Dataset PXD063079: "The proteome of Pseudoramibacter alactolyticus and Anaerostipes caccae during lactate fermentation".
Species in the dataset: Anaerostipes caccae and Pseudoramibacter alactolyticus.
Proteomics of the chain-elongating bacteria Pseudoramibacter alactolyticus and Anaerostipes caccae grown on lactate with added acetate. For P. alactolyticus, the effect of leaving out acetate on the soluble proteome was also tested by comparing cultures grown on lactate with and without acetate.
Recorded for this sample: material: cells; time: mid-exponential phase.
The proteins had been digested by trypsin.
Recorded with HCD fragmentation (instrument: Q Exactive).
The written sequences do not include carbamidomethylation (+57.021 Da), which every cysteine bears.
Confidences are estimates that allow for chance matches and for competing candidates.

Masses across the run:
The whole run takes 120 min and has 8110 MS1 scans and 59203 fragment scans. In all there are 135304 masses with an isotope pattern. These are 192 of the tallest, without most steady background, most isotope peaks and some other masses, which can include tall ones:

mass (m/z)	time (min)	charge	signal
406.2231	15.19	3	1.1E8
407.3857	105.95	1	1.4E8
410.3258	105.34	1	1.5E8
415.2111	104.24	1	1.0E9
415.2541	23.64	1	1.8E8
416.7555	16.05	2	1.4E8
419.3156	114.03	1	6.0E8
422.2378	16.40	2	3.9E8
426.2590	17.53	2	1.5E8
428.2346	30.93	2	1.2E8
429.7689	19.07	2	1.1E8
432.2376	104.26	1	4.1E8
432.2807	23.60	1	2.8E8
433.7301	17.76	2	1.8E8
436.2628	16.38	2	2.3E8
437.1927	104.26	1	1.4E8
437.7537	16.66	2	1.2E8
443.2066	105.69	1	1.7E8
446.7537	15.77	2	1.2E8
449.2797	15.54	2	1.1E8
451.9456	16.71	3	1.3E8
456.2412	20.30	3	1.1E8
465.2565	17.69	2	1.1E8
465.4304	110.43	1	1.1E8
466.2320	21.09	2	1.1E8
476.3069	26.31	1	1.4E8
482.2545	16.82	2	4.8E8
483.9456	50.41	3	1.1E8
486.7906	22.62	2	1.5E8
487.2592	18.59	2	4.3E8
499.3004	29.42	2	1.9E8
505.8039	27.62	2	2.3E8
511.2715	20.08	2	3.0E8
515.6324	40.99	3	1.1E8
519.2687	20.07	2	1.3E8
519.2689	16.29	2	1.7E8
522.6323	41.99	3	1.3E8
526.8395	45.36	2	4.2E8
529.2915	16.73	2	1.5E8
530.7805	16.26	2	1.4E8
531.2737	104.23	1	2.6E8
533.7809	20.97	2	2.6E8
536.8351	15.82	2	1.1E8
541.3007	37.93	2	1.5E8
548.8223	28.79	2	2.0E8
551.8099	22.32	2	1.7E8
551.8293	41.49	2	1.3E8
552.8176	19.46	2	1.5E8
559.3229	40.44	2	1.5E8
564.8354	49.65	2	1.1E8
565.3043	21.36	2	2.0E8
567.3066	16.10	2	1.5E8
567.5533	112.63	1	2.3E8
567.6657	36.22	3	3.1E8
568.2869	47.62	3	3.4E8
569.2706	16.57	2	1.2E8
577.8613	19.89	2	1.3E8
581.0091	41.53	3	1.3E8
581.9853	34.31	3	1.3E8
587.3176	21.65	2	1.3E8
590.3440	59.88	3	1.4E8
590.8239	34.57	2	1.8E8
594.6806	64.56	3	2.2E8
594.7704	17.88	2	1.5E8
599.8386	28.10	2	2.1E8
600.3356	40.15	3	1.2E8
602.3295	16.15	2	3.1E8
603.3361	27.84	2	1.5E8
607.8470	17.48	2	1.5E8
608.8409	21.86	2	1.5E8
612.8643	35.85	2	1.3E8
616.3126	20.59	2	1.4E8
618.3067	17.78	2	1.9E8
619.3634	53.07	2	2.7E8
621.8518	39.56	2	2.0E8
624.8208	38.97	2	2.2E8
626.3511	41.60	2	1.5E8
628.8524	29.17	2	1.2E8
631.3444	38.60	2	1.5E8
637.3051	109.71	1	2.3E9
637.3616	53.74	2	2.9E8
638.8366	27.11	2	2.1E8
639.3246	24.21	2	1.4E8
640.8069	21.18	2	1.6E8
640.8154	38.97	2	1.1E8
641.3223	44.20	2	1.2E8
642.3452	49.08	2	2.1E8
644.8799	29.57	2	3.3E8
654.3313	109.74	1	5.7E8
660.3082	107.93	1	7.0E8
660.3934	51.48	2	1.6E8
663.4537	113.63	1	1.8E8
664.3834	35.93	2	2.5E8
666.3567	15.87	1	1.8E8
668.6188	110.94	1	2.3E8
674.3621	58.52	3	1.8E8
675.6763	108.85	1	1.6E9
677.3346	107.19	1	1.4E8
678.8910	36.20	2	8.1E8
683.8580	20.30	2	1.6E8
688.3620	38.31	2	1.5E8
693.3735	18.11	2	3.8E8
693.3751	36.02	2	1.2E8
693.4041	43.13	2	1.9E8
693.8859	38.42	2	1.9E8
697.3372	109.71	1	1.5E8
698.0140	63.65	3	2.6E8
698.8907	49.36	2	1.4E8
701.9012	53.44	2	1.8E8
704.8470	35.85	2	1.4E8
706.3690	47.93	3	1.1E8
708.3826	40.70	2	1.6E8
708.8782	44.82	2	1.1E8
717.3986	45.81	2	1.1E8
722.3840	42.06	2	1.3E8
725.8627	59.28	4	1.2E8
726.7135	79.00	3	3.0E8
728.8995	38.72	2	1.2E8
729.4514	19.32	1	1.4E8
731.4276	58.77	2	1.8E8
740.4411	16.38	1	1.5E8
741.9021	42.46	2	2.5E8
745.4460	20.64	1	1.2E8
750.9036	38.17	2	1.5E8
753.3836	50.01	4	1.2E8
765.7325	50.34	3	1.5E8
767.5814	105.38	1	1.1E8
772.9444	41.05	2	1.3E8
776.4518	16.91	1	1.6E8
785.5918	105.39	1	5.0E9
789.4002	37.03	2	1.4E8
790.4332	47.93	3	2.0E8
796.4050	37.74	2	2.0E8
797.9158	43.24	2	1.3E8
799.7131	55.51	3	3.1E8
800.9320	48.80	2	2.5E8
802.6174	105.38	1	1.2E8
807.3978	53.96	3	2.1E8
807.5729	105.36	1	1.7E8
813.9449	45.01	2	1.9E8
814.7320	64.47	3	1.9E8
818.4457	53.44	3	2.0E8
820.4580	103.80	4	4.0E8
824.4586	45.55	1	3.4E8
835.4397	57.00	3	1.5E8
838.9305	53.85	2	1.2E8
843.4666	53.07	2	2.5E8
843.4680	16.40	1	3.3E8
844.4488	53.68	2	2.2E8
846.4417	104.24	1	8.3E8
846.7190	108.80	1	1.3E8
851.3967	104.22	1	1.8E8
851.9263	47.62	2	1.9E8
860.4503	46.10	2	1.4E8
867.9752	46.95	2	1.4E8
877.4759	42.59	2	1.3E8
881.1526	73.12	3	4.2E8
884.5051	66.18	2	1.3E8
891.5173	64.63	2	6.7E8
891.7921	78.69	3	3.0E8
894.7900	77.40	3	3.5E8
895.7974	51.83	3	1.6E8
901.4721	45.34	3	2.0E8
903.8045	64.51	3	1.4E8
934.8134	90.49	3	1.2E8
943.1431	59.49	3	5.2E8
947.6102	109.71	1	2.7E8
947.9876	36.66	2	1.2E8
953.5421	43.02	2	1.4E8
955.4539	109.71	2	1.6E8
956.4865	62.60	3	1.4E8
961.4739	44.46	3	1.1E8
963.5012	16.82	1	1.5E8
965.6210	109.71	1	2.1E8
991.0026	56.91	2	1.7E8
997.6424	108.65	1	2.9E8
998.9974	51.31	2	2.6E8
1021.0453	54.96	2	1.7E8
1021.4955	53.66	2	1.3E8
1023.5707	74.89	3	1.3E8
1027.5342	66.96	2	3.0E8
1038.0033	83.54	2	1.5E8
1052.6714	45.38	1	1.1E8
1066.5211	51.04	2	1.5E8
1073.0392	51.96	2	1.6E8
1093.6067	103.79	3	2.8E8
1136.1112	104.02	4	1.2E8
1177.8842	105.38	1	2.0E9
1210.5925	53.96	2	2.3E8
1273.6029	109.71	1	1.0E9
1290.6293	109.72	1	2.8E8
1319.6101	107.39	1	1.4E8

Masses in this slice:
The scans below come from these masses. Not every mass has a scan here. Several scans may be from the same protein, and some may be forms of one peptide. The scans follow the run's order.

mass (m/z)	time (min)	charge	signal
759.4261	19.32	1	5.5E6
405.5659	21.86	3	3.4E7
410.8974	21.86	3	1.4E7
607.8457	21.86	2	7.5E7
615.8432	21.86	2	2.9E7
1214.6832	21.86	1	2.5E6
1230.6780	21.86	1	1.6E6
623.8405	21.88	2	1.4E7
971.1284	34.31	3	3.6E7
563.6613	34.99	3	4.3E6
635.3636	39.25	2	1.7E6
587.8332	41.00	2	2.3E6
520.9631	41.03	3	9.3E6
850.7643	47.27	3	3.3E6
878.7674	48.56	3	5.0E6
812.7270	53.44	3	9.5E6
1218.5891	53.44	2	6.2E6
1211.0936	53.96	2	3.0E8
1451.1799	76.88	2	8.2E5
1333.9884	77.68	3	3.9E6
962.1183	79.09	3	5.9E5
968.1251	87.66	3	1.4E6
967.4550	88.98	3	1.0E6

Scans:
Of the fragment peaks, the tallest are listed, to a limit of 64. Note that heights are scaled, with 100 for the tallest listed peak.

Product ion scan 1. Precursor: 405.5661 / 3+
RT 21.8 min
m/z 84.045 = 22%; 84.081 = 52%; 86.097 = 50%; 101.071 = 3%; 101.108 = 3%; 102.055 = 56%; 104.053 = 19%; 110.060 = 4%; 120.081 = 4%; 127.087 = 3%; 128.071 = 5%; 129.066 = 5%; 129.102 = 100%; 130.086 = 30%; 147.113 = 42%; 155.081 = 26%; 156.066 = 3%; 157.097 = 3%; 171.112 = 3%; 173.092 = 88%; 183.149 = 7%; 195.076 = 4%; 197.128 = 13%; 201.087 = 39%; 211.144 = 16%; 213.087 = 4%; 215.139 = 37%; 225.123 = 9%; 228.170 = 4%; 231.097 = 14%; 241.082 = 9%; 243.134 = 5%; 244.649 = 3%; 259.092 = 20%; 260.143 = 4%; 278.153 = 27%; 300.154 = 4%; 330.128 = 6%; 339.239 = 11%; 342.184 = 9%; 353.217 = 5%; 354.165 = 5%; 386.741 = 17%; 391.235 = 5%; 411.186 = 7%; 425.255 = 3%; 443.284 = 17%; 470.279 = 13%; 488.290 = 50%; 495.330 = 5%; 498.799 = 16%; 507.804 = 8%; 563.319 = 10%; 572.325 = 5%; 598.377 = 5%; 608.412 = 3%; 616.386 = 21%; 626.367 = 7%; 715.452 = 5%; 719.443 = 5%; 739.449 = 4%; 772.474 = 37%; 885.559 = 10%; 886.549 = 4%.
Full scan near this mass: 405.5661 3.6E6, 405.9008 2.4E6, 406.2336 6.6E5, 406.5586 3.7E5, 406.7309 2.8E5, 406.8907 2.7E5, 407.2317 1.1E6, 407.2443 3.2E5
Top candidate: AEELGVKPLMK
Probability correct: 99%
Not ruled out: n/a
From: Acetyl-CoA acetyltransferase (HMP0721_1667, E6MHW2)
Assigned peaks: y1+ +K (147.113), y2+ +M (278.153), y3+ +L (391.235), y4+ +P (488.290), y4++ (244.649), y5+ +K (616.386), y6+ +V (715.452), y7+ +G (772.474), y7++ (386.741), y8+ +L (885.559), y8++ (443.284), y9++ +E (507.804), y10++ +E (572.325), b2+ +AE (201.087), b3+ +E (330.128), y1-H2O+ (129.102), y1-NH3+ (130.086), y2-H2O+ (260.143), y4-H2O+ (470.279), y9-H2O++ (498.799), y10-H2O++ (563.319), a2+ (173.092), internal GV (157.097), internal LG (171.112), internal PL-CO (183.149), internal PL (211.144), internal EL-CO (215.139), internal EL-H2O (225.123), internal VK (228.170), internal EE-CO (231.097), internal EE-H2O (241.082), internal EL (243.134), internal EE (259.092), internal ELG (300.154), internal KPL (339.239), internal PLM (342.184), imm E-H2O (84.045), imm K-NH3 (84.081), imm L/I (86.097), imm K (101.108), imm E (102.055), imm M (104.053)

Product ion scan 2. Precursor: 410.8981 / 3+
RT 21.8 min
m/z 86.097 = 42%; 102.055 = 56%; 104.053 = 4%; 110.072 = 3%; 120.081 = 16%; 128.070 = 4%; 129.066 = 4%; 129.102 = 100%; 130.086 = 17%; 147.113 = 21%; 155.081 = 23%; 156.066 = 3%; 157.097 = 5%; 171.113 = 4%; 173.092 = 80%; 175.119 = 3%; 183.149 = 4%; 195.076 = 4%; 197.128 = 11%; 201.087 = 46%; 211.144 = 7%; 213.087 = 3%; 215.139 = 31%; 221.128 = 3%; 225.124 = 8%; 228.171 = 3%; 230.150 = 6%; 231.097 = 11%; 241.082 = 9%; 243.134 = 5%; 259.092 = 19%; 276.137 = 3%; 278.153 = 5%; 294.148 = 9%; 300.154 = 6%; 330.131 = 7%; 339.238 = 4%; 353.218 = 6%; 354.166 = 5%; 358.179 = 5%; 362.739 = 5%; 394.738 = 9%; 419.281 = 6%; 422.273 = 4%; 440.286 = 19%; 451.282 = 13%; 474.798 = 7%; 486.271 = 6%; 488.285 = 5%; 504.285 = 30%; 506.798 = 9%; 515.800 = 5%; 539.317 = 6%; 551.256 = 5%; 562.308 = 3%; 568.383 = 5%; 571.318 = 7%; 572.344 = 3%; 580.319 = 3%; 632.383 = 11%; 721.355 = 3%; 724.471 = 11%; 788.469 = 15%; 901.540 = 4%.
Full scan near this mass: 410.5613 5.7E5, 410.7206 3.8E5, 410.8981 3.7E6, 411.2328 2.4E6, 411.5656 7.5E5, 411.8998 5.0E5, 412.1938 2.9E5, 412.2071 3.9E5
Compared with scan 1, this peptide measures about 16.00 Da heavier. Recurring here: that scan's b2+, b3+ and y1+. Moved by the same mass, divided by the ion's charge: scan 1's y2+ to 294.148, y4+ to 504.285, y5+ to 632.383, y7+ to 788.469, y7++ to 394.738.
Top candidate: AEELGVKPLM(ox)K
Probability correct: 99%
Not ruled out: n/a
From: Acetyl-CoA acetyltransferase (HMP0721_1667, E6MHW2)
Assigned peaks: y1+ +K (147.113), y2+ +M(ox) (294.148), y4+ +PL (504.285), y5+ +K (632.383), y7+ +GV (788.469), y7++ (394.738), y8+ +L (901.540), y8++ (451.282), y9++ +E (515.800), y10++ +E (580.319), b2+ +AE (201.087), b3+ +E (330.131), y1-H2O+ (129.102), y1-NH3+ (130.086), y2-CH4SO+ (230.150), y2-H2O+ (276.137), y4-CH4SO+ (440.286), y4-H2O+ (486.271), y5-CH4SO+ (568.383), y7-CH4SO+ (724.471), y7-CH4SO++ (362.739), y8-CH4SO++ (419.281), y9-H2O++ (506.798), y10-H2O++ (571.318), a2+ (173.092), internal GV (157.097), internal LG (171.113), internal PL-CO (183.149), internal PL (211.144), internal EL-CO (215.139), internal EL-H2O (225.124), internal VK (228.171), internal EE-CO (231.097), internal EE-H2O (241.082), internal EL (243.134), internal EE (259.092), internal ELG (300.154), internal KPL (339.238), internal PLM(ox) (358.179), imm L/I (86.097), imm E (102.055), imm M (104.053)

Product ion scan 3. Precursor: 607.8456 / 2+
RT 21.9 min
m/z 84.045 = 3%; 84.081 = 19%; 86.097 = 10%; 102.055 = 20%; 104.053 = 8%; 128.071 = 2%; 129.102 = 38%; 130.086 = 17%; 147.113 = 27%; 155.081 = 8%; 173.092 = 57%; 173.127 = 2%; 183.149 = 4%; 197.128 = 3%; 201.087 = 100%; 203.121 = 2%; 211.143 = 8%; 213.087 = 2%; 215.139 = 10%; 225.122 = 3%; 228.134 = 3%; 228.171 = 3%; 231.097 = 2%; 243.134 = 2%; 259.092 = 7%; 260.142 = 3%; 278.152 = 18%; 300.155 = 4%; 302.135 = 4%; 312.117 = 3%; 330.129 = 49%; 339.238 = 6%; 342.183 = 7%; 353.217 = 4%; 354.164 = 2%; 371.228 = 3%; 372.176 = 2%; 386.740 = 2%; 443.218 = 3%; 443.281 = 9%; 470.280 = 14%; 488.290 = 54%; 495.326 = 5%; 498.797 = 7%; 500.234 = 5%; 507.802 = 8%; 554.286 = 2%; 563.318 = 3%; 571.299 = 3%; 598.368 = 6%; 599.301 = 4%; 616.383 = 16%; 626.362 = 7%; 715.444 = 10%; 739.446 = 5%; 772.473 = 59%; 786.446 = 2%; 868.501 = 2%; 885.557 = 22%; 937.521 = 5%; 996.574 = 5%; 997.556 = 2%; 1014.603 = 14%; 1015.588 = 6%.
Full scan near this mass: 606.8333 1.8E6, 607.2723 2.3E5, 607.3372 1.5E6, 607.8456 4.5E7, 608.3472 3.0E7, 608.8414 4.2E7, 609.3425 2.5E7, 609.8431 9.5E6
The same neutral mass as scan 1, in a different charge state and at about the same time. Shared peaks include that scan's y4+, y5+, y6+, y7+, y7++, y8+, y8++ and y9++.
Top candidate: AEELGVKPLMK
Probability correct: 99%
Not ruled out: n/a
From: Acetyl-CoA acetyltransferase (HMP0721_1667, E6MHW2)
Assigned peaks: y1+ +K (147.113), y2+ +M (278.152), y4+ +PL (488.290), y5+ +K (616.383), y6+ +V (715.444), y7+ +G (772.473), y7++ (386.740), y8+ +L (885.557), y8++ (443.281), y9+ +E (1014.603), y9++ (507.802), b2+ +AE (201.087), b3+ +E (330.129), b5+ +LG (500.234), b6+ +V (599.301), y1-H2O+ (129.102), y1-NH3+ (130.086), y2-H2O+ (260.142), y4-H2O+ (470.280), y9-H2O++ (498.797), y10-H2O++ (563.318), b3-H2O+ (312.117), a2+ (173.092), a3+ (302.135), internal PL-CO (183.149), internal PL (211.143), internal EL-CO (215.139), internal EL-H2O (225.122), internal VK (228.171), internal EE-CO (231.097), internal EL (243.134), internal EE (259.092), internal ELG (300.155), internal KPL (339.238), internal PLM (342.183), internal EEL-H2O (354.164), internal EEL (372.176), imm E-H2O (84.045), imm K-NH3 (84.081), imm L/I (86.097), imm E (102.055), imm M (104.053)

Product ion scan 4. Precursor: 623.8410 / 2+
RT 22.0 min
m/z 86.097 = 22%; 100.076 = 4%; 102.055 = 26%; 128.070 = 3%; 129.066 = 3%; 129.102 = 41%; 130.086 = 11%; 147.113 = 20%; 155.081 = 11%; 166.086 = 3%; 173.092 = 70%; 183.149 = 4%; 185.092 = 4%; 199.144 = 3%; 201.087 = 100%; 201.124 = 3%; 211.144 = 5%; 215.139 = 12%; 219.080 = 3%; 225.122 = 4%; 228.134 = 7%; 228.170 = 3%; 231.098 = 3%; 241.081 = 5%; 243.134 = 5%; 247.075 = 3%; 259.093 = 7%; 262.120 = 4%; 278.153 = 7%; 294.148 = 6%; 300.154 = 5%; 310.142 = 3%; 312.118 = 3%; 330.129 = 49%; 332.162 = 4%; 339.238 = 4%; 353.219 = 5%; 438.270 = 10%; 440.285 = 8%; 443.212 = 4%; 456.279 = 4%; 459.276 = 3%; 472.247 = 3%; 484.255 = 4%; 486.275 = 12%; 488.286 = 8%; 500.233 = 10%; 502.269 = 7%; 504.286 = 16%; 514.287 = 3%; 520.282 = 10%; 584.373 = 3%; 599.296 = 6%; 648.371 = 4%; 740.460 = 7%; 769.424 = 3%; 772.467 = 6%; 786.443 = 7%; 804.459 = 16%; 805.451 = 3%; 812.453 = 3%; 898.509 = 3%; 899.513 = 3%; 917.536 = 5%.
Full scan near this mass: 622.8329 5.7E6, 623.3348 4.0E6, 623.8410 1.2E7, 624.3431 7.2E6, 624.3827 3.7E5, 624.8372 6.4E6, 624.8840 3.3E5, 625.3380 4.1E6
Compared with scan 2, this peptide measures about 15.99 Da heavier. Shared peaks include that scan's b2+, b3+, y1+ and y2+. Shifted by that mass, divided by the ion's charge: scan 2's y4+ to 520.282, y5+ to 648.371, y7+ to 804.459, y8+ to 917.536, y8++ to 459.276.
Top candidate: AEELGVKP(ox)LM(ox)K
Probability correct: 70%
Not ruled out: n/a
From: Acetyl-CoA acetyltransferase (HMP0721_1667, E6MHW2), if the peptide is right
Assigned peaks: y1+ +K (147.113), y2+ +M(ox) (294.148), y4+ +P(ox)L (520.282), y5+ +K (648.371), y7+ +GV (804.459), y8+ +L (917.536), y8++ (459.276), b2+ +AE (201.087), b3+ +E (330.129), b4+ +L (443.212), b5+ +G (500.233), b6+ +V (599.296), y1-H2O+ (129.102), y1-NH3+ (130.086), y4-CH4SO+ (456.279), y4-H2O+ (502.269), y5-CH4SO+ (584.373), y7-CH4SO+ (740.460), b3-H2O+ (312.118), a2+ (173.092), internal EL-CO (215.139), internal EL-H2O (225.122), internal VK (228.170), internal EE-CO (231.098), internal EE-H2O (241.081), internal EL (243.134), internal EE (259.093), internal ELG (300.154), imm L/I (86.097), imm E (102.055)

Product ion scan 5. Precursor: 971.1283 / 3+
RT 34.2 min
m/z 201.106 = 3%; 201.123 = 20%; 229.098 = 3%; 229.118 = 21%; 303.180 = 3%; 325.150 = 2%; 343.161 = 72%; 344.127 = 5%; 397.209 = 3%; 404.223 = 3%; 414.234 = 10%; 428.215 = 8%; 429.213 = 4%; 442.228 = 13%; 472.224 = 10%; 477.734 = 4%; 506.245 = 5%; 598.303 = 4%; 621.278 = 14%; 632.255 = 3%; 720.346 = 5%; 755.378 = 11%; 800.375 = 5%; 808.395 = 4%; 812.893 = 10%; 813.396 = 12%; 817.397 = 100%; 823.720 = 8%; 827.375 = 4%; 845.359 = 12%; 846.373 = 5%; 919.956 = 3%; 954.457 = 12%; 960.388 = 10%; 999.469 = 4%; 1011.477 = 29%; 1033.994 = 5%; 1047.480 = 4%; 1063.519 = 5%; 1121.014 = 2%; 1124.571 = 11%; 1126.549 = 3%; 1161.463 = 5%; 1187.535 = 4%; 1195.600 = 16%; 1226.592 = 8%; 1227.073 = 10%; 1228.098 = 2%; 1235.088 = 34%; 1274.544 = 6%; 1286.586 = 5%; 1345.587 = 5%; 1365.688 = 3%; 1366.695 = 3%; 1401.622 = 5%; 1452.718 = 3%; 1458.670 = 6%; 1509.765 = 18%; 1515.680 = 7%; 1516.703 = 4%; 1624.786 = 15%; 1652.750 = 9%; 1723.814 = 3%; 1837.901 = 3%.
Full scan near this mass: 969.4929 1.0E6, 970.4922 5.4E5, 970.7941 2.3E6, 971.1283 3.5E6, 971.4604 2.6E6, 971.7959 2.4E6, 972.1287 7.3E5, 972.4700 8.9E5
Top candidate: DLNVPMDKCNVN(deam)GSGIALGHPVGCTGAR isolated at M+1
Probability correct: 90%
Not ruled out: n/a
From: Acetyl-CoA acetyltransferase (HMP0721_1667, E6MHW2)
Assigned peaks: y3+ +GAR (303.180), y4+ +T (404.223), y6+ +GC (621.278), y7+ +V (720.346), y8+ +P (817.397), y9+ +H (954.457), y9++ (477.734), y10+ +G (1011.477), y10++ (506.245), y11+ +L (1124.571), y12+ +A (1195.600), y12++ (598.303), y14+ +GI (1365.688), y15+ +S (1452.718), y16+ +G (1509.765), y16++ (755.378), y17+ +N(deam) (1624.786), y17++ (812.893), y19+ +NV (1837.901), y20++ +C (999.469), y21++ +K (1063.519), y22++ +D (1121.014), y24++ +PM (1235.088), b2+ +DL (229.118), b3+ +N (343.161), b4+ +V (442.228), b10+ (1187.535), b11+ +V (1286.586), b12+ +N(deam) (1401.622), b20++ (1047.480), y8-NH3+ (800.375), b3-H2O+ (325.150), a2+ (201.123), a4+ (414.234), internal PMD (344.127), internal PMDK (472.224), internal PMDKC (632.255), y17++ iso1 (813.396), y14+ iso1 (1366.695)

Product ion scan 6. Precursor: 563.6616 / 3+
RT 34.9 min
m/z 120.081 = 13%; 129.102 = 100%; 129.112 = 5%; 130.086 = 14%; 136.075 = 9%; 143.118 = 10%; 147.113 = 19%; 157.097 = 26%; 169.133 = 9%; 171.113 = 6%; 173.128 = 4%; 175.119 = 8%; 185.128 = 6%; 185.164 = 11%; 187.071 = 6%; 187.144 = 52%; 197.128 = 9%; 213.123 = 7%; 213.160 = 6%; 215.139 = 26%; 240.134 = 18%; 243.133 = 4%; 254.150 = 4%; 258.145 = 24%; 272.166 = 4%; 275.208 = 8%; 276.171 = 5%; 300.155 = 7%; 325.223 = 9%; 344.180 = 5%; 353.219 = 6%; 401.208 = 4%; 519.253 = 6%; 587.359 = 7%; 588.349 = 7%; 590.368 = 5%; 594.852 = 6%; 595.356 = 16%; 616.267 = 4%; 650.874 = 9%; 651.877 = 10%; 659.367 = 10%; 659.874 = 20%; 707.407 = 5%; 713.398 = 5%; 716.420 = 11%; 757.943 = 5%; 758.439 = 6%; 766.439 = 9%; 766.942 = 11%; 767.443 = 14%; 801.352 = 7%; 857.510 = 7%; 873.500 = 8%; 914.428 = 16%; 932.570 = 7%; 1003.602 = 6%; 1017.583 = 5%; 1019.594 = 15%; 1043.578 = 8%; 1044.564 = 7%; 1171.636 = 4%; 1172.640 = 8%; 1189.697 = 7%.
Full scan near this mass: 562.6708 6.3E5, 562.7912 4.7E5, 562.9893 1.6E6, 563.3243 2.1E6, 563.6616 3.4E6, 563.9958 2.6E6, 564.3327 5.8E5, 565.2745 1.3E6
Top candidate: GVTLEGISGLRP(ox)AFKK
Probability correct: 55%
Not ruled out: n/a
From: Acetyl-CoA acetyltransferase (HMP0721_1667, E6MHW2), if the peptide is right
Assigned peaks: y1+ +K (147.113), y2+ +K (275.208), y8+ (932.570), y9+ +S (1019.594), y11+ +GI (1189.697), y11++ (595.356), y12++ +E (659.874), y13++ +L (716.420), y14++ +T (766.942), b2+ +GV (157.097), b3+ +T (258.145), y1-NH3+ (130.086), y12-H2O++ (650.874), y13-H2O++ (707.407), y14-H2O++ (757.943), b3-H2O+ (240.134), b4-H2O+ (353.219), a2+ (129.102), internal GI-CO (143.118), internal GI (171.113), internal EG (187.071), internal TL-CO (187.144), internal TL-H2O (197.128), internal TL (215.139), internal LE (243.133), internal FK (276.171), internal LEG (300.155), internal TLE (344.180), imm F (120.081), imm R (129.112), y14-H2O++ iso1 (758.439), y14++ iso1 (767.443)

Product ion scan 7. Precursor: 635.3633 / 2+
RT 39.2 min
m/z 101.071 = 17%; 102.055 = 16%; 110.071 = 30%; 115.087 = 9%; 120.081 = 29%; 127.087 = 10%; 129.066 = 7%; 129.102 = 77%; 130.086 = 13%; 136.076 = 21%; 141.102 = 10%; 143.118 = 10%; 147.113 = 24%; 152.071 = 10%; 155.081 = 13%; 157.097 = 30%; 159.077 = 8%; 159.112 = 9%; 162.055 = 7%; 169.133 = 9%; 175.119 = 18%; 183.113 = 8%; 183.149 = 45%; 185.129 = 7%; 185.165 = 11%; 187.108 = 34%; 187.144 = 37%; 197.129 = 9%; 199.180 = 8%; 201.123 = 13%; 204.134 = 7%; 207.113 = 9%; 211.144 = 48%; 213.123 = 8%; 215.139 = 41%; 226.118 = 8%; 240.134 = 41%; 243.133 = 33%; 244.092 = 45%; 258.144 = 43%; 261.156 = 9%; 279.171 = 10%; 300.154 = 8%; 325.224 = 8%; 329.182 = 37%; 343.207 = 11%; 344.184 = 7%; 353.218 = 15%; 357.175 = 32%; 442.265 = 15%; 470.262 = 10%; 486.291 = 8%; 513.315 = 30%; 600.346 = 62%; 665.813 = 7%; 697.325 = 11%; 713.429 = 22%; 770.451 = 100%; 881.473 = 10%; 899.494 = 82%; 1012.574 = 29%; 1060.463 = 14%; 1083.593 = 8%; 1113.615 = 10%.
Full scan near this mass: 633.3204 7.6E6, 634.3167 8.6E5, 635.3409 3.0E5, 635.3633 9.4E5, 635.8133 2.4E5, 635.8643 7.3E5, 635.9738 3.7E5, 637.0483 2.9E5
Top candidate: GVTLEGISGLRPA
Probability correct: 99%
Not ruled out: n/a
From: Acetyl-CoA acetyltransferase (HMP0721_1667, E6MHW2)
Assigned peaks: y2+ +PA (187.108), y3+ +R (343.207), y5+ +GL (513.315), y6+ +S (600.346), y7+ +I (713.429), y8+ +G (770.451), y9+ +E (899.494), y10+ +L (1012.574), y11+ +T (1113.615), b2+ +GV (157.097), b3+ +T (258.144), b3-H2O+ (240.134), b4-H2O+ (353.218), a2+ (129.102), internal VT-H2O (183.113), internal TL-CO (187.144), internal TL-H2O (197.129), internal VT (201.123), internal TL (215.139), internal LE (243.133), internal LEG (300.154), internal TLE (344.184), imm E (102.055)

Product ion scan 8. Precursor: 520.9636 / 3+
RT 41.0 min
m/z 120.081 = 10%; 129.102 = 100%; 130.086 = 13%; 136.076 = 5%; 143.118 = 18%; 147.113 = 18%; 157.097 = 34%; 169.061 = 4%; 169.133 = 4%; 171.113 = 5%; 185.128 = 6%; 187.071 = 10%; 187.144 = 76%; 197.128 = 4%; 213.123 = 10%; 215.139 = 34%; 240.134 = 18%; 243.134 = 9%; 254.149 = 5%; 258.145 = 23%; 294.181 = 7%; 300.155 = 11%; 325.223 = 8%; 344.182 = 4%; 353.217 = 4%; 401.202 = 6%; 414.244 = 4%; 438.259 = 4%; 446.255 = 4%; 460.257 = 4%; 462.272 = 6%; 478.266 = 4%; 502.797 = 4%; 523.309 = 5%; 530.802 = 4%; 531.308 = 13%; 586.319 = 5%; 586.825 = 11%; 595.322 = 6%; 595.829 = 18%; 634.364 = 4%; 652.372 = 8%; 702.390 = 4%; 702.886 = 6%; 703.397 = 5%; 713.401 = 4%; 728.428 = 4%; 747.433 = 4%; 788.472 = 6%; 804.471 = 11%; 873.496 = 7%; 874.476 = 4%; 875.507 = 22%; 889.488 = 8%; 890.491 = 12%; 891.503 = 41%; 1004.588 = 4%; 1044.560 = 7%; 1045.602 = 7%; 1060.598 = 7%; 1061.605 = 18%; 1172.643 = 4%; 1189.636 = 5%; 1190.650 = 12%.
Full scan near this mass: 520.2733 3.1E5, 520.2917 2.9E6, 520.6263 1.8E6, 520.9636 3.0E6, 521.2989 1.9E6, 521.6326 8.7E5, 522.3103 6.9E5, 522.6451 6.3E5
Relative to scan 7, this peptide measures about 291.16 Da heavier. Shared peaks include that scan's b2+ and b3+. Shifted by that mass: scan 7's y2+ to 478.266 (y4+ here), y3+ to 634.364 (y5+ here), y5+ to 804.471 (y7+ here), y6+ to 891.503 (y8+ here), y7+ to 1004.588 (y9+ here).
Top candidate: GVTLEGISGLRP(ox)AFK
Probability correct: 70%
Not ruled out: n/a
From: Acetyl-CoA acetyltransferase (HMP0721_1667, E6MHW2), if the peptide is right
Assigned peaks: y1+ +K (147.113), y2+ +F (294.181), y4+ +P(ox)A (478.266), y5+ +R (634.364), y7+ +GL (804.471), y8+ +S (891.503), y8++ (446.255), y9+ +I (1004.588), y9++ (502.797), y10+ +G (1061.605), y10++ (531.308), y11+ +E (1190.650), y11++ (595.829), y12++ +L (652.372), b2+ +GV (157.097), b3+ +T (258.145), y1-NH3+ (130.086), y4-H2O+ (460.257), y8-H2O+ (873.496), y8-NH3+ (874.476), y11-H2O+ (1172.643), y11-H2O++ (586.825), b3-H2O+ (240.134), b4-H2O+ (353.217), a2+ (129.102), internal GI-CO (143.118), internal EG-H2O (169.061), internal GI (171.113), internal EG (187.071), internal TL-CO (187.144), internal TL-H2O (197.128), internal TL (215.139), internal LE (243.134), internal LEG (300.155), internal TLE (344.182), internal TLEG (401.202), internal SGLR (414.244), imm F (120.081)

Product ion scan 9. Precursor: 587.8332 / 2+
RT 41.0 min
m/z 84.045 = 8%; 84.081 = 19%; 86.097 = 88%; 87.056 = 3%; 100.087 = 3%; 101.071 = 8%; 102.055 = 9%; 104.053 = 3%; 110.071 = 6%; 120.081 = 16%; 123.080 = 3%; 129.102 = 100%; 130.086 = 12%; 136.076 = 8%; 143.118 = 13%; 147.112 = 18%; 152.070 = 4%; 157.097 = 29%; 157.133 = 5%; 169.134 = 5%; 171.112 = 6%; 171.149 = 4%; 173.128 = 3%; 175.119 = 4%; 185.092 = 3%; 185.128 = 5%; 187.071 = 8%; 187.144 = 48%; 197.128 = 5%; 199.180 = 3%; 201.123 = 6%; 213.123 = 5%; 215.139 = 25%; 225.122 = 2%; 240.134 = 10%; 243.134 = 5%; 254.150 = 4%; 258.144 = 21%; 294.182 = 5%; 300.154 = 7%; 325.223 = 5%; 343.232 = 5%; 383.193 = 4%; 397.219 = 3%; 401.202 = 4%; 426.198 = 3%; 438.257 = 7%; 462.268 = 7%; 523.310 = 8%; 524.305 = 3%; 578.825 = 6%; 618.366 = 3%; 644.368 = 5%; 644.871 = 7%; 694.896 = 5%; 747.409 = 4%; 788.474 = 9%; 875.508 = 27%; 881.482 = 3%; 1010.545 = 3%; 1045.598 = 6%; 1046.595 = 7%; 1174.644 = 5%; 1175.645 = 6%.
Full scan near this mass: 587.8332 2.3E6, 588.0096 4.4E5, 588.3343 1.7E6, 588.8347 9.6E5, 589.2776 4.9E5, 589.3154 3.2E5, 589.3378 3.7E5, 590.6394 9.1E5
Top candidate: EGISGLRPAFK
Probability correct: 99%
Not ruled out: n/a
From: Acetyl-CoA acetyltransferase (HMP0721_1667, E6MHW2)
Assigned peaks: y1+ +K (147.112), y2+ +F (294.182), y4+ +PA (462.268), y5+ +R (618.366), y7+ +GL (788.474), y8+ +S (875.508), y8++ (438.257), y10++ +GI (523.310), b2+ +EG (187.071), b3+ +I (300.154), b9+ (881.482), y1-H2O+ (129.102), y1-NH3+ (130.086), b5-H2O+ (426.198), b10-H2O+ (1010.545), a1+ (102.055), precursor-H2O++ (578.825), internal GIS-H2O (240.134), internal GIS (258.144), imm E-H2O (84.045), imm K-NH3 (84.081), imm L/I (86.097), imm F (120.081)

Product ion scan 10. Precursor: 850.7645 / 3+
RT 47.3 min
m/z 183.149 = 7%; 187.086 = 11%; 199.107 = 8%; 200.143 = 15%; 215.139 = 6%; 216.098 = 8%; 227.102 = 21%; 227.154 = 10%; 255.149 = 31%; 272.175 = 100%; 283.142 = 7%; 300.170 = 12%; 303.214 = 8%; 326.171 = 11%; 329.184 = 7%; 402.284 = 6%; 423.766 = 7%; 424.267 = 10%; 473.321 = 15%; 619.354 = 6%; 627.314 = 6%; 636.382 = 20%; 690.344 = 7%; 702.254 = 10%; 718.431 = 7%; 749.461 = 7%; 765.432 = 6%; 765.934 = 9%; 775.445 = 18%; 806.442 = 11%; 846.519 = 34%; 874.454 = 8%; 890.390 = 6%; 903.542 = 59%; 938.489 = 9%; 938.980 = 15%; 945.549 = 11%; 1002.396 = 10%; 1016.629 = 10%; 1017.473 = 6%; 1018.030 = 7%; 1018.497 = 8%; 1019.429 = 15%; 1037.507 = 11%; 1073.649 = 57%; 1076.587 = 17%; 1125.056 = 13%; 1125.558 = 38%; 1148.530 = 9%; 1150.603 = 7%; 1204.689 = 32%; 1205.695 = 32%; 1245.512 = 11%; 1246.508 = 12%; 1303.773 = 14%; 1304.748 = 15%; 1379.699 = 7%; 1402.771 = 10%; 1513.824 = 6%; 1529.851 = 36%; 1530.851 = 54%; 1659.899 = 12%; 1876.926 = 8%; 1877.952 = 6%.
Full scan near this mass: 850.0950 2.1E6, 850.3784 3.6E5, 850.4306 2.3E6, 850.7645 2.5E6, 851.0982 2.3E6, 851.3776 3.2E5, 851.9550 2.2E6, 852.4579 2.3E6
Top candidate: WIGGTSAGCEPEVMGLGPIYAVRK isolated at M+2
Probability correct: 99%
Not ruled out: n/a
From: Acetyl-CoA acetyltransferase (HMP0721_1667, E6MHW2)
Assigned peaks: y2+ +RK (303.214), y3+ +V (402.284), y4+ +A (473.321), y5+ +Y (636.382), y6+ +I (749.461), y7+ +P (846.519), y7++ (423.766), y8+ +G (903.542), y9+ +L (1016.629), y10+ +G (1073.649), y11+ +M (1204.689), y12+ +V (1303.773), y14+ +PE (1529.851), y14++ (765.432), y17++ +GCE (938.489), y22++ (1125.056), b2+ +WI (300.170), b9+ (890.390), b10+ +E (1019.429), b12+ +PE (1245.512), y5-NH3+ (619.354), a2+ (272.175), internal EP-CO (199.107), internal GGT (216.098), internal EP (227.102), internal PEV (326.171), internal IGGT (329.184), internal PEVMGL (627.314), y7++ iso1 (424.267), y14++ iso1 (765.934), y22++ iso1 (1125.558), y11+ iso1 (1205.695), b12+ iso1 (1246.508), y14+ iso1 (1530.851)

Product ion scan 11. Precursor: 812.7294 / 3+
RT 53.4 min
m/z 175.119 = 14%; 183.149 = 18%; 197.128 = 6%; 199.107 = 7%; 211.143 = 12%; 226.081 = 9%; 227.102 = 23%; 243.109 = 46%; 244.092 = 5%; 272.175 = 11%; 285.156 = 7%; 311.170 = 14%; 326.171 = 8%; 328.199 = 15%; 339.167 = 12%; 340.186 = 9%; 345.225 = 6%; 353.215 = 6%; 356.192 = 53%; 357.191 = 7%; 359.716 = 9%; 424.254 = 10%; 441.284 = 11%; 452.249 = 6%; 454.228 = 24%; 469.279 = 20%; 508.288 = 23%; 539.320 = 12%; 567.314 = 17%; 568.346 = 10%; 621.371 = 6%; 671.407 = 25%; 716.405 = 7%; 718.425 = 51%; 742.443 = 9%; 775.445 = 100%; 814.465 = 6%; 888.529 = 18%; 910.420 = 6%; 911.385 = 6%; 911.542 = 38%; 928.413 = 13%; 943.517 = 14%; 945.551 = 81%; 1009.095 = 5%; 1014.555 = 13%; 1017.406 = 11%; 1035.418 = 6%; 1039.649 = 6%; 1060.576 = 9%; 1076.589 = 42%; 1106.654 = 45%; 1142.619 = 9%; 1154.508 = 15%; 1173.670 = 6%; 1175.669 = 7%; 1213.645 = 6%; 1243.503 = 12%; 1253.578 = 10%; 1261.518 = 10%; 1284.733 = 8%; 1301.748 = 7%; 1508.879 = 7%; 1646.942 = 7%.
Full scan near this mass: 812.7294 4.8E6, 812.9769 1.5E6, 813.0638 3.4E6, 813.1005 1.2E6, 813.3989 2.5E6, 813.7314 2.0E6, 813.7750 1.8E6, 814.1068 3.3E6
Top candidate: W(ox)IGGTSAGCEPEVMGLGPIYAVR
Probability correct: 98%
Not ruled out: n/a
From: Acetyl-CoA acetyltransferase (HMP0721_1667, E6MHW2)
Assigned peaks: y1+ +R (175.119), y3+ +AV (345.225), y4+ +Y (508.288), y5+ +I (621.371), y6+ +P (718.425), y6++ (359.716), y7+ +G (775.445), y8+ +L (888.529), y9+ +G (945.551), y10+ +M (1076.589), y11+ +V (1175.669), b10+ (1035.418), b12+ +PE (1261.518), y3-NH3+ (328.199), b10-H2O+ (1017.406), b12-H2O+ (1243.503), internal PEV (326.171)

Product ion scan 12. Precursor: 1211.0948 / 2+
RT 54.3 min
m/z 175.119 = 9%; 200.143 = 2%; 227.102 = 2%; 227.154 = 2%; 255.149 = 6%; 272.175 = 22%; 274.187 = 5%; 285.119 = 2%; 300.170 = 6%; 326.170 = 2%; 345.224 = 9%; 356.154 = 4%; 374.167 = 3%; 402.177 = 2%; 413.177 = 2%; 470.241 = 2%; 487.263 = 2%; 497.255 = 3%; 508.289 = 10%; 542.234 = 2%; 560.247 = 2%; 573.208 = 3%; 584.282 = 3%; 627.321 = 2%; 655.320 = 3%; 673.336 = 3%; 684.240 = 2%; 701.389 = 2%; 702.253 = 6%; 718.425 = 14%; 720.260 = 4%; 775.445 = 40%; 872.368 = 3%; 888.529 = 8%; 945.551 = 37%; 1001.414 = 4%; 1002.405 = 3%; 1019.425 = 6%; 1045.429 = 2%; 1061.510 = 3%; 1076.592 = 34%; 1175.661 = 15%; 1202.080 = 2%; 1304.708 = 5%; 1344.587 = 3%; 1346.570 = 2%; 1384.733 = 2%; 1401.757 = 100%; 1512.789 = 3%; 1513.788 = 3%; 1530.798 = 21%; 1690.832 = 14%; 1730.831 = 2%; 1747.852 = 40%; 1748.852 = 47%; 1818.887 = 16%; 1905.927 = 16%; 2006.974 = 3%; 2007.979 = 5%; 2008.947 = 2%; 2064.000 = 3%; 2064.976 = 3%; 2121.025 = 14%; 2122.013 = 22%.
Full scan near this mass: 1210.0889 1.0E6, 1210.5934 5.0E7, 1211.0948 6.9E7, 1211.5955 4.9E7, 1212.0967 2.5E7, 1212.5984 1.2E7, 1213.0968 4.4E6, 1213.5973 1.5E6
Top candidate: WIGGTSAGCEPEVMGLGPIYAVR isolated at M+1
Probability correct: 99%
Not ruled out: n/a
From: Acetyl-CoA acetyltransferase (HMP0721_1667, E6MHW2)
Assigned peaks: y1+ +R (175.119), y2+ +V (274.187), y3+ +A (345.224), y4+ +Y (508.289), y6+ +PI (718.425), y7+ +G (775.445), y8+ +L (888.529), y9+ +G (945.551), y10+ +M (1076.592), y11+ +V (1175.661), y12+ +E (1304.708), y13+ +P (1401.757), y13++ (701.389), y14+ +E (1530.798), y15+ +C (1690.832), y16+ +G (1747.852), y17+ +A (1818.887), y18+ +S (1905.927), y19+ +T (2006.974), y20+ +G (2064.000), y21+ +G (2121.025), b2+ +WI (300.170), b7+ (673.336), b10+ +GCE (1019.425), b13+ +PEV (1344.587), y13-NH3+ (1384.733), y14-H2O+ (1512.789), y16-NH3+ (1730.831), b5-H2O+ (497.255), b6-H2O+ (584.282), b7-H2O+ (655.320), b9-H2O+ (872.368), b10-H2O+ (1001.414), a2+ (272.175), precursor-NH3++ (1202.080), internal EP (227.102), internal PEV (326.170), internal PEVMGL (627.321), y14-H2O+ iso1 (1513.788), y16+ iso1 (1748.852), y19+ iso1 (2007.979), y21+ iso1 (2122.013)

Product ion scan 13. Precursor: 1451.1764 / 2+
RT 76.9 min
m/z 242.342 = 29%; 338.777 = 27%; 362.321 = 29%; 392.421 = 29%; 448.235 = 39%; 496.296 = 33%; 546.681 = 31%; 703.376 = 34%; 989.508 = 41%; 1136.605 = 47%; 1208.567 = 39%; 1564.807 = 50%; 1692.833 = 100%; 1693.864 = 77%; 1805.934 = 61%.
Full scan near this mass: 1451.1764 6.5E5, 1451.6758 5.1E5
Top candidate: TGLSM(ox)DDMDLIELNEAFSAQALACIR isolated at M+1
Probability correct: 30%
Not ruled out: TGLSMDDM(ox)DLIELNEAFSAQALACIR isolated at M+1 (confidence 30%)
These differ only in where the modification sits.
From: Acetyl-CoA acetyltransferase (HMP0721_1667, E6MHW2), if the peptide is right
Assigned peaks (best match): y3+ +CIR (448.235), y9+ (989.508), y10+ +F (1136.605), y15+ (1692.833), y16+ +I (1805.934)

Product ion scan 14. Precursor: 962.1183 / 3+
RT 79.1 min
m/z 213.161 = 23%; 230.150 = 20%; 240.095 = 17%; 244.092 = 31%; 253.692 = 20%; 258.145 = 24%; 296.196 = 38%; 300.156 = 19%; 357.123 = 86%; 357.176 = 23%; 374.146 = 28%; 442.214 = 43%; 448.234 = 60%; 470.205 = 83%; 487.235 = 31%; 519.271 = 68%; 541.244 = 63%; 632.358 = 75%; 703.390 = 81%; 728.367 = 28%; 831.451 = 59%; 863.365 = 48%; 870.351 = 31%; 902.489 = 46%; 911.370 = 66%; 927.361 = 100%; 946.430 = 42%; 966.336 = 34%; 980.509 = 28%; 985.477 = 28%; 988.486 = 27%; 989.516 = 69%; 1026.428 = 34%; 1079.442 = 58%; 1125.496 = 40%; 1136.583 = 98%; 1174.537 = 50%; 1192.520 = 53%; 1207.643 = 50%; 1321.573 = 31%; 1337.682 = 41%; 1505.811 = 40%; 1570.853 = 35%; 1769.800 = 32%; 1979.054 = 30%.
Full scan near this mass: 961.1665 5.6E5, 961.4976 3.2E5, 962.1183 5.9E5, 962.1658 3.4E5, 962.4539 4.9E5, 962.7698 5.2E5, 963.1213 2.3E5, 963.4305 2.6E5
Top candidate: TGLSMDDMDLIELNEAFSAQALACIR
Probability correct: 90%
Not ruled out: n/a
From: Acetyl-CoA acetyltransferase (HMP0721_1667, E6MHW2)
Assigned peaks: y3+ +CIR (448.234), y4+ +A (519.271), y5+ +L (632.358), y6+ +A (703.390), y7+ +Q (831.451), y8+ +A (902.489), y9+ +S (989.516), y10+ +F (1136.583), y11+ +A (1207.643), b9+ (966.336), b10+ +L (1079.442), b11+ +I (1192.520), b12+ +E (1321.573), internal GLS (258.145), internal ELN (357.176)

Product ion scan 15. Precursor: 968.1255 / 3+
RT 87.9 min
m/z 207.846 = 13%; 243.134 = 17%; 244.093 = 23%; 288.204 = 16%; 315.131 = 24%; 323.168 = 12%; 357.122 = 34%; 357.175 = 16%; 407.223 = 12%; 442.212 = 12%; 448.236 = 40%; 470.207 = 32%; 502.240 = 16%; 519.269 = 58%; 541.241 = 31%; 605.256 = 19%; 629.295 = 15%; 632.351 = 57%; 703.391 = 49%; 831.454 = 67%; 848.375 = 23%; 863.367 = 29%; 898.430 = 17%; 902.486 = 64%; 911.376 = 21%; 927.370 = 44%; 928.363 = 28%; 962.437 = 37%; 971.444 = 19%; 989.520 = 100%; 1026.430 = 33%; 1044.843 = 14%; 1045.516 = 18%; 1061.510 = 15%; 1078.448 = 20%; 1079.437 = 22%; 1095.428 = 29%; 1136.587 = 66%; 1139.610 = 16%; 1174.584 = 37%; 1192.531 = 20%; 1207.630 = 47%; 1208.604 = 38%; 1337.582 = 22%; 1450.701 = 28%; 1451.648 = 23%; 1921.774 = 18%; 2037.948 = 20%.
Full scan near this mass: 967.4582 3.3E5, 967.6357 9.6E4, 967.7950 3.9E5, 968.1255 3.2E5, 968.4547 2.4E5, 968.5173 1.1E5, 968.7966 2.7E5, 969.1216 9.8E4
Top candidate: TGLSMDDM(ox)DLIELNEAFSAQALACIR isolated at M+2
Probability correct: 70%
Not ruled out: TGLSM(ox)DDMDLIELNEAFSAQALACIR isolated at M+2 (confidence 25%)
These differ only in where the modification sits.
From: Acetyl-CoA acetyltransferase (HMP0721_1667, E6MHW2)
Assigned peaks (best match): y2+ +IR (288.204), y3+ +C (448.236), y4+ +A (519.269), y5+ +L (632.351), y6+ +A (703.391), y7+ +Q (831.454), y8+ +A (902.486), y9+ +S (989.520), y10+ +F (1136.587), y11+ +A (1207.630), y13+ +NE (1450.701), b6+ (605.256), b10+ (1095.428), b12+ +IE (1337.582), y4-NH3+ (502.240), internal IE (243.134), internal NE (244.093), internal NEA (315.131), internal ELN (357.175)

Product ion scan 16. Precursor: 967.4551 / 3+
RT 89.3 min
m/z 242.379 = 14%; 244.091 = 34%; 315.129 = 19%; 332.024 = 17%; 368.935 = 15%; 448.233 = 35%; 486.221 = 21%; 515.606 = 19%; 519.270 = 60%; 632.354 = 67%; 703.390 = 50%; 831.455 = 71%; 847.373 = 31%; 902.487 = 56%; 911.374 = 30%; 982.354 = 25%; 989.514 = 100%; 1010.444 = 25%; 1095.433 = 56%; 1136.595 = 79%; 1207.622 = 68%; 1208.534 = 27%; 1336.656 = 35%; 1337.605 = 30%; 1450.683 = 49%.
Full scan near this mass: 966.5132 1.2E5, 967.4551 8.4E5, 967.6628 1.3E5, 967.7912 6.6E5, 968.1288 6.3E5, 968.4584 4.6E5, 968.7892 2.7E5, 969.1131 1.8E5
Compared with scan 14, this peptide measures about 16.01 Da heavier. Shared peaks include that scan's y4+, y5+, y6+, y7+, y8+, y9+, y10+ and y11+. Moved by the same mass: that scan's b9+ to 982.354, b10+ to 1095.433, b11+ to 1208.534.
Top candidate: TGLSM(ox)DDMDLIELNEAFSAQALACIR
Probability correct: 50%
Not ruled out: TGLSMDDM(ox)DLIELNEAFSAQALACIR (confidence 50%)
These differ only in where the modification sits.
From: Acetyl-CoA acetyltransferase (HMP0721_1667, E6MHW2)
Assigned peaks (best match): y3+ +CIR (448.233), y4+ +A (519.270), y5+ +L (632.354), y6+ +A (703.390), y7+ +Q (831.455), y8+ +A (902.487), y9+ +S (989.514), y10+ +F (1136.595), y11+ +A (1207.622), y12+ +E (1336.656), y13+ +N (1450.683), b9+ (982.354), b10+ +L (1095.433), b11+ +I (1208.534), internal NE (244.091), internal NEA (315.129), internal ELNE (486.221)

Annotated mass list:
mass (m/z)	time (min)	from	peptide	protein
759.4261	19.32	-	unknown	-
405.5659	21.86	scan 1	AEELGVKPLMK	Acetyl-CoA acetyltransferase (E6MHW2)
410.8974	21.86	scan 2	AEELGVKPLM(ox)K	Acetyl-CoA acetyltransferase (E6MHW2)
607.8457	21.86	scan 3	AEELGVKPLMK	Acetyl-CoA acetyltransferase (E6MHW2)
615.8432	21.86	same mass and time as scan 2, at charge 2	AEELGVKPLM(ox)K	Acetyl-CoA acetyltransferase (E6MHW2)
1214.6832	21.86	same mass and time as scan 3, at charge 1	AEELGVKPLMK	Acetyl-CoA acetyltransferase (E6MHW2)
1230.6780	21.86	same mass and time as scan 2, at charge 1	AEELGVKPLM(ox)K	Acetyl-CoA acetyltransferase (E6MHW2)
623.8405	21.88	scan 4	AEELGVKP(ox)LM(ox)K (uncertain)	Acetyl-CoA acetyltransferase (E6MHW2), if the peptide is right
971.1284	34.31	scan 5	DLNVPMDKCNVN(deam)GSGIALGHPVGCTGAR isolated at M+1	Acetyl-CoA acetyltransferase (E6MHW2)
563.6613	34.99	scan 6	GVTLEGISGLRP(ox)AFKK (uncertain)	Acetyl-CoA acetyltransferase (E6MHW2), if the peptide is right
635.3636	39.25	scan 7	GVTLEGISGLRPA	Acetyl-CoA acetyltransferase (E6MHW2)
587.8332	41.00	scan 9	EGISGLRPAFK	Acetyl-CoA acetyltransferase (E6MHW2)
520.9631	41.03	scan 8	GVTLEGISGLRP(ox)AFK (uncertain)	Acetyl-CoA acetyltransferase (E6MHW2), if the peptide is right
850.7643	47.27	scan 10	WIGGTSAGCEPEVMGLGPIYAVRK isolated at M+2	Acetyl-CoA acetyltransferase (E6MHW2)
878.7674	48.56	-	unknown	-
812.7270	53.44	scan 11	W(ox)IGGTSAGCEPEVMGLGPIYAVR	Acetyl-CoA acetyltransferase (E6MHW2)
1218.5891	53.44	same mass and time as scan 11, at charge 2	W(ox)IGGTSAGCEPEVMGLGPIYAVR	Acetyl-CoA acetyltransferase (E6MHW2)
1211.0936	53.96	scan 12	WIGGTSAGCEPEVMGLGPIYAVR isolated at M+1	Acetyl-CoA acetyltransferase (E6MHW2)
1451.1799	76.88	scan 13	TGLSM(ox)DDMDLIELNEAFSAQALACIR isolated at M+1 (only a guess)	Acetyl-CoA acetyltransferase (E6MHW2), if the peptide is right
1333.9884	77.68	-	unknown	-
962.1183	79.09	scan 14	TGLSMDDMDLIELNEAFSAQALACIR	Acetyl-CoA acetyltransferase (E6MHW2)
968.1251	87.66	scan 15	TGLSMDDM(ox)DLIELNEAFSAQALACIR isolated at M+2 (site uncertain)	Acetyl-CoA acetyltransferase (E6MHW2)
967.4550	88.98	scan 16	TGLSM(ox)DDMDLIELNEAFSAQALACIR (site uncertain)	Acetyl-CoA acetyltransferase (E6MHW2)

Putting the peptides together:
- Scans 1, 2, 3, 5, 7, 9, 10, 11, 12, 14, 15 and 16: 7 peptides of Acetyl-CoA acetyltransferase (HMP0721_1667, E6MHW2). These scans cover residues 228-242, 270-304 and 309-362 of its 399 residues. Scans 4, 6, 8 and 13 may belong here too.